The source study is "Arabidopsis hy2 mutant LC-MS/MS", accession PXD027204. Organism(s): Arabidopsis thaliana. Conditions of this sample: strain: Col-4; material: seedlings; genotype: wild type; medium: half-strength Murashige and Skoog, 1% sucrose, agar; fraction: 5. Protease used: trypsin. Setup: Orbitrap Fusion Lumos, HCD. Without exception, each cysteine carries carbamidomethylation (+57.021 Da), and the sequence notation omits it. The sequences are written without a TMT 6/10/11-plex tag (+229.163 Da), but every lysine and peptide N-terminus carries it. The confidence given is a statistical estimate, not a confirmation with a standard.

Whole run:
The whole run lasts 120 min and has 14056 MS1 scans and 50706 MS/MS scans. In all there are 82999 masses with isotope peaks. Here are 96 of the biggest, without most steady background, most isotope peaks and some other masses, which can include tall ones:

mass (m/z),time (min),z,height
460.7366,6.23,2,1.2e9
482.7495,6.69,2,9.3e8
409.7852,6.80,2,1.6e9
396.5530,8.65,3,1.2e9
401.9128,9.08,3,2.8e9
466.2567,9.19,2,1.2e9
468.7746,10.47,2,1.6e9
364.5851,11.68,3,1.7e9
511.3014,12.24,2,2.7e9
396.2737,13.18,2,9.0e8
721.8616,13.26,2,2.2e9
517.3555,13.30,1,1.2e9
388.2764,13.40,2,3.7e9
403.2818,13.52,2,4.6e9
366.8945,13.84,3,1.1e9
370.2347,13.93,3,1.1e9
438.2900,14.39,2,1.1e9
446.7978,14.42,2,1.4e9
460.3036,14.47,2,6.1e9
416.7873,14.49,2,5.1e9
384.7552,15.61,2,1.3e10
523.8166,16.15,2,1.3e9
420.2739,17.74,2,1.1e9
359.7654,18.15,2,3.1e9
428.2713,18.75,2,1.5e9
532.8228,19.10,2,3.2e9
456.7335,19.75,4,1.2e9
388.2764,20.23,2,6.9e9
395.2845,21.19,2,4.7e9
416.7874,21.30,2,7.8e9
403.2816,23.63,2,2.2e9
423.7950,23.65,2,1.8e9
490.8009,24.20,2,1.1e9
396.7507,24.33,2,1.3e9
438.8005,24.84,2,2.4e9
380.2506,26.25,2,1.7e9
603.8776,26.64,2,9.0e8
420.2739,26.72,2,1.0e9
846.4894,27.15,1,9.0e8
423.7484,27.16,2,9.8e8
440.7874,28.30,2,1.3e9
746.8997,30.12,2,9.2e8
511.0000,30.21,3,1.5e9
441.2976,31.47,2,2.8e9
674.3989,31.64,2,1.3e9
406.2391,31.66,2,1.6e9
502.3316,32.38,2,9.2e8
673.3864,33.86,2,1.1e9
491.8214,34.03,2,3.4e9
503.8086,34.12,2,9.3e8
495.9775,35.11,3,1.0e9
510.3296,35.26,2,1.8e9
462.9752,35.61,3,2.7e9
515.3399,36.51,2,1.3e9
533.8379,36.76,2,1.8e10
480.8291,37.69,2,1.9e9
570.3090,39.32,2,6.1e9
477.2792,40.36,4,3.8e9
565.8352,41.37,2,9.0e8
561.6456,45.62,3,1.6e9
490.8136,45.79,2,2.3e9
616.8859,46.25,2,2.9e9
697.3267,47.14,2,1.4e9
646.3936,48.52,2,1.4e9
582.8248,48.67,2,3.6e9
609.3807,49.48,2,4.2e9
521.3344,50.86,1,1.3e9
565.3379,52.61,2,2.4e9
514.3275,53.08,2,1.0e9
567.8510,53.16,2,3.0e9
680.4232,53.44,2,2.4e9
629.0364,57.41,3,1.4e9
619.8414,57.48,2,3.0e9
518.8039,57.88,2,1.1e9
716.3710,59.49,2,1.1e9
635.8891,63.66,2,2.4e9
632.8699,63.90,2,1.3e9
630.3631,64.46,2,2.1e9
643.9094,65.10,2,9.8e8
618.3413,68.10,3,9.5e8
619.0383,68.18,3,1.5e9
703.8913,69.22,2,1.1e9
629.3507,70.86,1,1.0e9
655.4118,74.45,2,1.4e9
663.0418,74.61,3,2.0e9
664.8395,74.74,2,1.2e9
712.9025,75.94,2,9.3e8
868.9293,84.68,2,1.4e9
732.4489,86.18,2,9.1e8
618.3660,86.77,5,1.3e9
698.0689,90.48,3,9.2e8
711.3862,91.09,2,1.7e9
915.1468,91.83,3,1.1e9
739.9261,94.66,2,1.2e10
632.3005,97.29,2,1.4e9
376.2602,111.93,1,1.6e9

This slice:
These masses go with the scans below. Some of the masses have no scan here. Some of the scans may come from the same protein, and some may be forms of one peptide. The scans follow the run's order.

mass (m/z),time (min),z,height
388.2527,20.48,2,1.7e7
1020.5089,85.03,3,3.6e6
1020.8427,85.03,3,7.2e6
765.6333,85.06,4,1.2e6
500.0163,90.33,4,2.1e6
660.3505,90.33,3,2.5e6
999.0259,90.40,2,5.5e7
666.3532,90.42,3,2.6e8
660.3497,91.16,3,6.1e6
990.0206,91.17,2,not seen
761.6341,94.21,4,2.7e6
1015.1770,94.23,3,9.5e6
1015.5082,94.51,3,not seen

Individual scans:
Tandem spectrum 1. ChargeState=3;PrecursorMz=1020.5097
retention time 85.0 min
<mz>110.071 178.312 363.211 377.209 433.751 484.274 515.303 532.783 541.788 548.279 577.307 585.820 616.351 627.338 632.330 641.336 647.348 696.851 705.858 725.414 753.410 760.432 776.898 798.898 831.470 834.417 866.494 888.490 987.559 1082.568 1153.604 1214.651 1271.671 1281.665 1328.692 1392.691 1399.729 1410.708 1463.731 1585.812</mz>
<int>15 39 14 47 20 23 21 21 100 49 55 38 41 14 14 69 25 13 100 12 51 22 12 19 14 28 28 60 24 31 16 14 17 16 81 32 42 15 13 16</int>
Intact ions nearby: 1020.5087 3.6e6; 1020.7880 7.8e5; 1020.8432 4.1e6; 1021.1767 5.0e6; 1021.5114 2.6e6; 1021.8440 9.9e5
Sequence: DAVTHLTDAQEWAGGGSM[Oxidation]VGALVGSTQR - 99%
Protein: Phosphoglycolate phosphatase 1B, chloroplastic (PGLP1B, P0DKC4) (or a close relative)
Annotation:
ion	m/z
immonium H	110.071
b5 2+	377.209
b6 2+	433.751
b7 2+	484.274
b3	515.303
b8-H2O 2+	532.783
b8 2+	541.788
y5	548.279
b9 2+	577.307
b4	616.351
b10-H2O 2+	632.330
b10 2+	641.336
y6	647.348
y15 2+	696.851
b11 2+	705.858
a5	725.414
b5	753.410
y7	760.432
b12 2+	798.898
y8	831.470
b13 2+	834.417
b6	866.494
y9	888.490
y10	987.559
b8	1082.568
b9	1153.604
y13-CH4SO	1214.651
y14-CH4SO	1271.671
b10	1281.665
y15-CH4SO	1328.692
y15	1392.691
y16-CH4SO	1399.729
b11	1410.708
y16	1463.731
y17-CH4SO	1585.812

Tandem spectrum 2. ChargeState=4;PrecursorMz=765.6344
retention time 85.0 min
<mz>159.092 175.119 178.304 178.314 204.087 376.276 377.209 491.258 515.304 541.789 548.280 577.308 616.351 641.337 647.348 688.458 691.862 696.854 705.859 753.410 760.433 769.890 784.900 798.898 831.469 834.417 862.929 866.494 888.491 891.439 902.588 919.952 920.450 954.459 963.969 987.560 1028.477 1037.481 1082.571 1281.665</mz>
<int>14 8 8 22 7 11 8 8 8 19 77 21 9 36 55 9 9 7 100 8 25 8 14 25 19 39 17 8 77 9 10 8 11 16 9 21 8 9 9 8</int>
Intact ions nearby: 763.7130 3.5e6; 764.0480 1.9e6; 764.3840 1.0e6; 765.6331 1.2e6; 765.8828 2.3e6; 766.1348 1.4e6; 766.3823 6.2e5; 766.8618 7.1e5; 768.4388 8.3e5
The same neutral mass as scan 1, in a different charge state and at about the same time. Shared peaks include scan 1's b13 2+, y5, y6, y7, y8, y9, y10 and y15 2+.
Sequence: DAVTHLTDAQEWAGGGSM[Oxidation]VGALVGSTQR - 99%
Protein: Phosphoglycolate phosphatase 1B, chloroplastic (PGLP1B, P0DKC4) (or a close relative)
Annotation:
ion	m/z
immonium W	159.092
y1	175.119
b5 2+	377.209
y4	491.258
b3	515.304
b8 2+	541.789
y5	548.280
b9 2+	577.308
b4	616.351
b10 2+	641.337
y6	647.348
y15 2+	696.854
b11 2+	705.859
b5	753.410
y7	760.433
b12 2+	798.898
y8	831.469
b13 2+	834.417
b14 2+	862.929
b6	866.494
y9	888.491
b15 2+	891.439
b16 2+	919.952
b16 2+ M+1	920.450
b17-H2O 2+	954.459
y10	987.560
b18-NH3 2+	1028.477
b8	1082.571
b10	1281.665

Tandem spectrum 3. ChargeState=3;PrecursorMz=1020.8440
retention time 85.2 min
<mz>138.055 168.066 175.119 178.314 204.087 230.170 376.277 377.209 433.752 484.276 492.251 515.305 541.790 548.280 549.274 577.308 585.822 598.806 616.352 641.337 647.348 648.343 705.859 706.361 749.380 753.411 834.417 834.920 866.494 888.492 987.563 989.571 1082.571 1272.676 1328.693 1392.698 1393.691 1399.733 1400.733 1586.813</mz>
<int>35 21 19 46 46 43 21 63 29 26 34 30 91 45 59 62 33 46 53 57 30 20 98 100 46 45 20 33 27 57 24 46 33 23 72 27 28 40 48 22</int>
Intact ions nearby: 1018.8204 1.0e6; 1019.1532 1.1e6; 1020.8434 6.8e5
Sequence: DAVTHLTDAQEWAGGGSM[Oxidation]VGALVGSTQR as its M+1 isotope - 99%
Protein: Phosphoglycolate phosphatase 1B, chloroplastic (PGLP1B, P0DKC4) (or a close relative)
Annotation:
ion	m/z
y1	175.119
whole tag	230.170
b5 2+	377.209
b6 2+	433.752
b7 2+	484.276
b3	515.305
b8 2+	541.790
y5	548.280
b9 2+	577.308
b4	616.352
b10 2+	641.337
y6	647.348
b11 2+	705.859
b11 2+ M+1	706.361
b5	753.411
b13 2+	834.417
b13 2+ M+1	834.920
b6	866.494
y9	888.492
y10	987.563
b8	1082.571
y15-CH4SO	1328.693
y15	1392.698
b11-NH3	1393.691
y16-CH4SO	1399.733
y16-CH4SO M+1	1400.733

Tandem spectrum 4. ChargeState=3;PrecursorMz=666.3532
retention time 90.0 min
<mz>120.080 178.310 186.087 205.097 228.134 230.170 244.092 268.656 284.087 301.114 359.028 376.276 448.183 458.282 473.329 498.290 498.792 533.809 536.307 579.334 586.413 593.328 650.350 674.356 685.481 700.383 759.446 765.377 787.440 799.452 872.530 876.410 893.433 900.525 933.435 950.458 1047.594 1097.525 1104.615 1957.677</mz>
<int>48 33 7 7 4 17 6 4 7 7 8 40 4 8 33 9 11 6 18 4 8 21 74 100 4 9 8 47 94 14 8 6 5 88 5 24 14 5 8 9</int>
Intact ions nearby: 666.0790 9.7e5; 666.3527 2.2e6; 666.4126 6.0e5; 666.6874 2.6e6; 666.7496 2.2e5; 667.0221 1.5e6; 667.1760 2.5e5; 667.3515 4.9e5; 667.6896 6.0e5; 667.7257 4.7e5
Sequence: LDTDILFGQN[Deamidated]GGCK - 99%
Protein: Phosphoglycolate phosphatase 1B, chloroplastic (PGLP1B, P0DKC4) (or a close relative)
Annotation:
ion	m/z
immonium F	120.080
internal-GQ	186.087
internal-FG	205.097
whole tag	230.170
internal-QN[Deamidated]	244.092
y2 2+	268.656
internal-GQN[Deamidated]	301.114
y1	376.276
internal-FGQN[Deamidated]	448.183
b2	458.282
y2	536.307
y3	593.328
y4	650.350
b4	674.356
a5	759.446
y5	765.377
b5	787.440
a6	872.530
y6-NH3	876.410
y6	893.433
b6	900.525
y7-NH3	933.435
y7	950.458
b7	1047.594
y8	1097.525
b8	1104.615

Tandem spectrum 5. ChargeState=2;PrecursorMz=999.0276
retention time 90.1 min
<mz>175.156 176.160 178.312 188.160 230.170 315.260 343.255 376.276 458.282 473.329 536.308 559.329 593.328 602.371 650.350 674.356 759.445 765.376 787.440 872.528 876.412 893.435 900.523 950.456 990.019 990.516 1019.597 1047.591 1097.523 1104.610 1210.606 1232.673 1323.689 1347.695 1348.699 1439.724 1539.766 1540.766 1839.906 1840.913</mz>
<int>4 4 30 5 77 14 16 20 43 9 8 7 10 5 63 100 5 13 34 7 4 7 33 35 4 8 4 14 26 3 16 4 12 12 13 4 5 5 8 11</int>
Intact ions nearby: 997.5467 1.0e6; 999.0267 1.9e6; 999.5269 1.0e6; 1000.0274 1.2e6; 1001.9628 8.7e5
Same neutral mass as scan 4, in a different charge state and at about the same time. Shared peaks include that scan's y1, y2, y3, y4, y5, y6, y7 and y8.
Sequence: LDTDILFGQN[Deamidated]GGCK - 99%
Protein: Phosphoglycolate phosphatase 1B, chloroplastic (PGLP1B, P0DKC4) (or a close relative)
Annotation:
ion	m/z
whole tag	230.170
a1	315.260
b1	343.255
y1	376.276
b2	458.282
y2	536.308
b3	559.329
y3	593.328
y4	650.350
b4	674.356
a5	759.445
y5	765.376
b5	787.440
a6	872.528
y6-NH3	876.412
y6	893.435
b6	900.523
y7	950.456
precursor-H2O 2+	990.019
precursor-NH3 2+	990.516
a7	1019.597
b7	1047.591
y8	1097.523
b8	1104.610
y9	1210.606
b9	1232.673
y10	1323.689
b10	1347.695
b10 M+1	1348.699
y12	1539.766
y12 M+1	1540.766

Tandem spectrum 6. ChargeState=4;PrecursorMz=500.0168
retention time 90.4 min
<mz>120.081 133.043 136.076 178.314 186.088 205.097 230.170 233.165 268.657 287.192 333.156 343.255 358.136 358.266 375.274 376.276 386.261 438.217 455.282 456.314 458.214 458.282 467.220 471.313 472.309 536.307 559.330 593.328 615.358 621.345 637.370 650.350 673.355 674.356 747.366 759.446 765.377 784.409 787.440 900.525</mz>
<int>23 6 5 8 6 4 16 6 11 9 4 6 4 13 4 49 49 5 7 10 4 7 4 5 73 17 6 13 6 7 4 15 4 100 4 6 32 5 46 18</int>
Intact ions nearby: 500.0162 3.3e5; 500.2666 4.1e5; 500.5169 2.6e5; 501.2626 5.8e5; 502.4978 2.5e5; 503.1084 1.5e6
The same neutral mass as scan 4, in a different charge state and at about the same time. The peaks in common include scan 4's b5, b6, y1, y2, y2 2+, y3, y4 and y5.
Sequence: LDTDILFGQN[Deamidated]GGCK - 99%
Protein: Phosphoglycolate phosphatase 1B, chloroplastic (PGLP1B, P0DKC4) (or a close relative)
Annotation:
ion	m/z
immonium F	120.081
immonium C(cam)	133.043
internal-GQ	186.088
internal-FG	205.097
whole tag	230.170
y2 2+	268.657
internal-FGQ	333.156
b1	343.255
internal-GQN[Deamidated]G	358.136
y1-H2O	358.266
y1	376.276
b2	458.282
y7-NH3 2+	467.220
y2	536.307
b3	559.330
y3	593.328
y4	650.350
b4	674.356
a5	759.446
y5	765.377
b5	787.440
b6	900.525

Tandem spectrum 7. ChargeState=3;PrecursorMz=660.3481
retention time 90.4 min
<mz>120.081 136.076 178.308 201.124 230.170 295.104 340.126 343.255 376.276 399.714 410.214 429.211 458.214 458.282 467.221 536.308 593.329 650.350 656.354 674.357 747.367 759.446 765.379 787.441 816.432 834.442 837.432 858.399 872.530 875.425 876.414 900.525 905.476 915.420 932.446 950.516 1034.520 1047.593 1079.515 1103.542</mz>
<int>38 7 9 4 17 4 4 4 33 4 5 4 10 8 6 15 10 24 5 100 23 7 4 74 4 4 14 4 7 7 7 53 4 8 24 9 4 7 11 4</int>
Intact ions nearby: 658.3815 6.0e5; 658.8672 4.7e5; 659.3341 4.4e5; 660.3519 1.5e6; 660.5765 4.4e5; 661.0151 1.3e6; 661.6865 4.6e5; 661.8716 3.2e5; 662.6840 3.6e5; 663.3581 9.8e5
Against scan 4, this peptide measures about 18.02 Da lighter. Recurring here: scan 4's b4, b5, b6, b7, y1, y2, y3 and y4. Moved by the same mass: scan 4's y5 to 747.367, y6 to 875.425, y7 to 932.446, y8 to 1079.515.
Sequence: LDTDILFGQN[Ammonia-loss]GGCK - 75%; or anything else - 25%
Protein: Phosphoglycolate phosphatase 1B, chloroplastic (PGLP1B, P0DKC4) (or a close relative), if the peptide is right
Annotation:
ion	m/z
immonium F	120.081
whole tag	230.170
internal-GQN[Ammonia-loss]G	340.126
b1	343.255
y1	376.276
y7-NH3 2+	458.214
b2	458.282
y2	536.308
y3	593.329
y4	650.350
b4	674.357
y5	747.367
a5	759.446
b5	787.441
y6-NH3	858.399
a6	872.530
y6	875.425
b6	900.525
y7-NH3	915.420
y7	932.446
b7	1047.593
y8	1079.515

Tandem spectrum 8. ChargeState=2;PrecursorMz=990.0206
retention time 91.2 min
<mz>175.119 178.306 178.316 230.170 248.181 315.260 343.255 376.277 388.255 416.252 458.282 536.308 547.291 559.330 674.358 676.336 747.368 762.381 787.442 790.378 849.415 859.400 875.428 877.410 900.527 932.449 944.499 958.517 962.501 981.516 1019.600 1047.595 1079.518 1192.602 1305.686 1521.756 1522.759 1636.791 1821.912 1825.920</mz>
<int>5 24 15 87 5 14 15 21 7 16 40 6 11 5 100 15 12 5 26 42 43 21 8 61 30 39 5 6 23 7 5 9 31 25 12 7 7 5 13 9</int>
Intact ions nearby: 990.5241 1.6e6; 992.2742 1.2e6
Relative to scan 4, this peptide measures about 18.01 Da lighter. Shared peaks include scan 4's b2, b4, b5, b6, b7, y1 and y2. Moved by the same mass: scan 4's y5 to 747.368, y6 to 875.428, y7 to 932.449, y8 to 1079.518.
Sequence: LDTDILFGQN[Ammonia-loss]GGCK - 70%; or anything else - 30%
Protein: Phosphoglycolate phosphatase 1B, chloroplastic (PGLP1B, P0DKC4) (or a close relative), if the peptide is right
Annotation:
ion	m/z
whole tag	230.170
a1	315.260
b1	343.255
y1	376.277
b2	458.282
y2	536.308
b3	559.330
b4	674.358
y5	747.368
b5	787.442
y6	875.428
b6	900.527
y7	932.449
precursor-NH3 2+	981.516
a7	1019.600
b7	1047.595
y8	1079.518
y9	1192.602
y10	1305.686
y12	1521.756
y12 M+1	1522.759
y13	1636.791

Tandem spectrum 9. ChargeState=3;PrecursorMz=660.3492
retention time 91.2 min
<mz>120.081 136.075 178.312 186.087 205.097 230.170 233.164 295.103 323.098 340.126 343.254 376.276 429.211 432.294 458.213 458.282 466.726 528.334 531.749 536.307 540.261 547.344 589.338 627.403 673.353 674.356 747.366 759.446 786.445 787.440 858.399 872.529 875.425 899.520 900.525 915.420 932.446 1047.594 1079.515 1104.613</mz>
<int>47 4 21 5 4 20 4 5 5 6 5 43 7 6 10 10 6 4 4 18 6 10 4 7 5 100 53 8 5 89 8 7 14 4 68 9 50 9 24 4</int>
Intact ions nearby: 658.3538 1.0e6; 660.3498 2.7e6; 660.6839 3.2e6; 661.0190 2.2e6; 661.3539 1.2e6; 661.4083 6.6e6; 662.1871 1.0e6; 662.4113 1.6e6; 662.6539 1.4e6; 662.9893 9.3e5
Relative to scan 4, this peptide measures about 18.01 Da lighter. The peaks in common include scan 4's b2, b4, b5, b6, b7, b8, y1 and y2. Shifted by that mass: scan 4's y5 to 747.366, y6 to 875.425, y7 to 932.446, y8 to 1079.515.
Sequence: LDTDILFGQN[Ammonia-loss]GGCK - 70%; or anything else - 30%
Protein: Phosphoglycolate phosphatase 1B, chloroplastic (PGLP1B, P0DKC4) (or a close relative), if the peptide is right
Annotation:
ion	m/z
immonium F	120.081
internal-GQ	186.087
internal-FG	205.097
whole tag	230.170
internal-GQN[Ammonia-loss]G	340.126
b1	343.254
y1	376.276
y7-NH3 2+	458.213
b2	458.282
y7 2+	466.726
y8-NH3 2+	531.749
y2	536.307
y8 2+	540.261
b4	674.356
y5	747.366
a5	759.446
b5	787.440
y6-NH3	858.399
a6	872.529
y6	875.425
b6	900.525
y7-NH3	915.420
y7	932.446
b7	1047.594
y8	1079.515
b8	1104.613

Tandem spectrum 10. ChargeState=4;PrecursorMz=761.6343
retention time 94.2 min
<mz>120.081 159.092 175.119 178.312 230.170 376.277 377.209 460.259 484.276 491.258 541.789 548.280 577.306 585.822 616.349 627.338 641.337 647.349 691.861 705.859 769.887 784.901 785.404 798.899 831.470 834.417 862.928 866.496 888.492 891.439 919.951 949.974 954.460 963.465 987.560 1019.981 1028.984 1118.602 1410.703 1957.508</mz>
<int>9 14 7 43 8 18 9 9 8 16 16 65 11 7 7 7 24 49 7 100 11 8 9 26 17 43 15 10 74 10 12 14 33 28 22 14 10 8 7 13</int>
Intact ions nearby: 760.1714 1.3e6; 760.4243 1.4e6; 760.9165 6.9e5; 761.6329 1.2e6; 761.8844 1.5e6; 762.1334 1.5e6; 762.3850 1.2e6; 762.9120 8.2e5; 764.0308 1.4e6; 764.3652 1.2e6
Compared with scan 1, the neutral mass is about 16.00 Da lighter. Recurring here: that scan's b11 2+, b12 2+, b13 2+, y5, y6, y8, y9 and y10.
Sequence: DAVTHLTDAQEWAGGGSMVGALVGSTQR - 99%
Protein: Phosphoglycolate phosphatase 1B, chloroplastic (PGLP1B, P0DKC4) (or a close relative)
Annotation:
ion	m/z
immonium W	159.092
y1	175.119
whole tag	230.170
b5 2+	377.209
b7 2+	484.276
y4	491.258
b8 2+	541.789
y5	548.280
b9 2+	577.306
b4	616.349
b10 2+	641.337
y6	647.349
b11 2+	705.859
b12 2+	798.899
y8	831.470
b13 2+	834.417
b14 2+	862.928
b6	866.496
y9	888.492
b15 2+	891.439
b16 2+	919.951
b17-H2O 2+	954.460
b17 2+	963.465
y10	987.560
b18-H2O 2+	1019.981
b18 2+	1028.984
y11	1118.602
b11	1410.703

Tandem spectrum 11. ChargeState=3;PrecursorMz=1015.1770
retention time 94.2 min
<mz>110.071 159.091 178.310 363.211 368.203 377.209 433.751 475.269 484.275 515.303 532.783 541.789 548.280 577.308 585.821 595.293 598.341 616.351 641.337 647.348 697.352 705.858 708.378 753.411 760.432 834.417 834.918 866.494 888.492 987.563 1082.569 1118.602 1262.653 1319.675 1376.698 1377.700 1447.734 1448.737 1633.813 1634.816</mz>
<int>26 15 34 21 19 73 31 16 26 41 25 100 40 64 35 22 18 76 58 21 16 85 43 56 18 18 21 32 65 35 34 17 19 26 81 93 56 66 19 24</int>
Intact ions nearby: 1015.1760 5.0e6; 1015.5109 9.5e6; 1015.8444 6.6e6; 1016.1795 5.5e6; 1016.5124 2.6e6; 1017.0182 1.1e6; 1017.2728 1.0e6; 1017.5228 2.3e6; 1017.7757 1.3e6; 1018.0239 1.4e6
The same neutral mass as scan 10, at another charge and at about the same time. The peaks in common include scan 10's b10 2+, b11 2+, b13 2+, y5, y6, y9, y10 and y11.
Sequence: DAVTHLTDAQEWAGGGSMVGALVGSTQR - 99%
Protein: Phosphoglycolate phosphatase 1B, chloroplastic (PGLP1B, P0DKC4) (or a close relative)
Annotation:
ion	m/z
immonium H	110.071
immonium W	159.091
b5-H2O 2+	368.203
b5 2+	377.209
b6 2+	433.751
b7-H2O 2+	475.269
b7 2+	484.275
b3	515.303
b8-H2O 2+	532.783
b8 2+	541.789
y5	548.280
b9 2+	577.308
b4-H2O	598.341
b4	616.351
b10 2+	641.337
y6	647.348
b11 2+	705.858
b5	753.411
y7	760.432
b13 2+	834.417
b13 2+ M+1	834.918
b6	866.494
y9	888.492
y10	987.563
b8	1082.569
y11	1118.602
y13	1262.653
y14	1319.675
y15	1376.698
y15 M+1	1377.700
y16	1447.734
y16 M+1	1448.737
y17	1633.813
y17 M+1	1634.816

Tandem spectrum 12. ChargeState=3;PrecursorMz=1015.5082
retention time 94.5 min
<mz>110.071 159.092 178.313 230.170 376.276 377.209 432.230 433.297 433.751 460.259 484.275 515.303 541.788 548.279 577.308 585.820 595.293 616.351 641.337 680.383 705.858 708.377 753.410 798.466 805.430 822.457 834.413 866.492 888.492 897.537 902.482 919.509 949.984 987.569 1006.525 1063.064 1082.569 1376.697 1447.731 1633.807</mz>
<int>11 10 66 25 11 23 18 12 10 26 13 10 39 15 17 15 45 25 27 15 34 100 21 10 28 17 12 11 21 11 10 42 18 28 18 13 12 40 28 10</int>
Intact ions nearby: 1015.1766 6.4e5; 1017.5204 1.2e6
Sequence: DAVTHLTDAQEWAGGGSMVGALVGSTQR as its M+1 isotope - 99%
Protein: Phosphoglycolate phosphatase 1B, chloroplastic (PGLP1B, P0DKC4) (or a close relative)
Annotation:
ion	m/z
immonium H	110.071
immonium W	159.092
whole tag	230.170
b5 2+	377.209
b6 2+	433.751
b7 2+	484.275
b3	515.303
b8 2+	541.788
y5	548.279
b9 2+	577.308
b4	616.351
b10 2+	641.337
b11 2+	705.858
b5	753.410
b13 2+	834.413
b6	866.492
y9	888.492
y10	987.569
b8	1082.569
y15	1376.697
y16	1447.731
y17	1633.807

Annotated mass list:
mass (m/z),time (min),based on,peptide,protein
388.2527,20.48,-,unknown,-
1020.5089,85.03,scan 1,DAVTHLTDAQEWAGGGSM[Oxidation]VGALVGSTQR,PGLP1B (or a close relative)
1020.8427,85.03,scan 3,DAVTHLTDAQEWAGGGSM[Oxidation]VGALVGSTQR as its M+1 isotope,PGLP1B (or a close relative)
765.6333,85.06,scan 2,DAVTHLTDAQEWAGGGSM[Oxidation]VGALVGSTQR,PGLP1B (or a close relative)
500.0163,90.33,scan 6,LDTDILFGQN[Deamidated]GGCK,PGLP1B (or a close relative)
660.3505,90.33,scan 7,LDTDILFGQN[Ammonia-loss]GGCK (uncertain),"PGLP1B (or a close relative), if the peptide is right"
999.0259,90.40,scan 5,LDTDILFGQN[Deamidated]GGCK,PGLP1B (or a close relative)
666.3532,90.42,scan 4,LDTDILFGQN[Deamidated]GGCK,PGLP1B (or a close relative)
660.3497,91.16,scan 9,LDTDILFGQN[Ammonia-loss]GGCK (uncertain),"PGLP1B (or a close relative), if the peptide is right"
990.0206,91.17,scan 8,LDTDILFGQN[Ammonia-loss]GGCK (uncertain),"PGLP1B (or a close relative), if the peptide is right"
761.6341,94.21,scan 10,DAVTHLTDAQEWAGGGSMVGALVGSTQR,PGLP1B (or a close relative)
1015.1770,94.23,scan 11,DAVTHLTDAQEWAGGGSMVGALVGSTQR,PGLP1B (or a close relative)
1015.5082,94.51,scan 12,DAVTHLTDAQEWAGGGSMVGALVGSTQR as its M+1 isotope,PGLP1B (or a close relative)

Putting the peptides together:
- Scans 1, 2, 3, 4, 5, 6, 10, 11 and 12: 2 peptides of Phosphoglycolate phosphatase 1B, chloroplastic (PGLP1B, P0DKC4). These scans cover residues 247-274 and 308-321 of its 362 residues. Each could also come from a close relative. Scans 7, 8 and 9 may belong here too.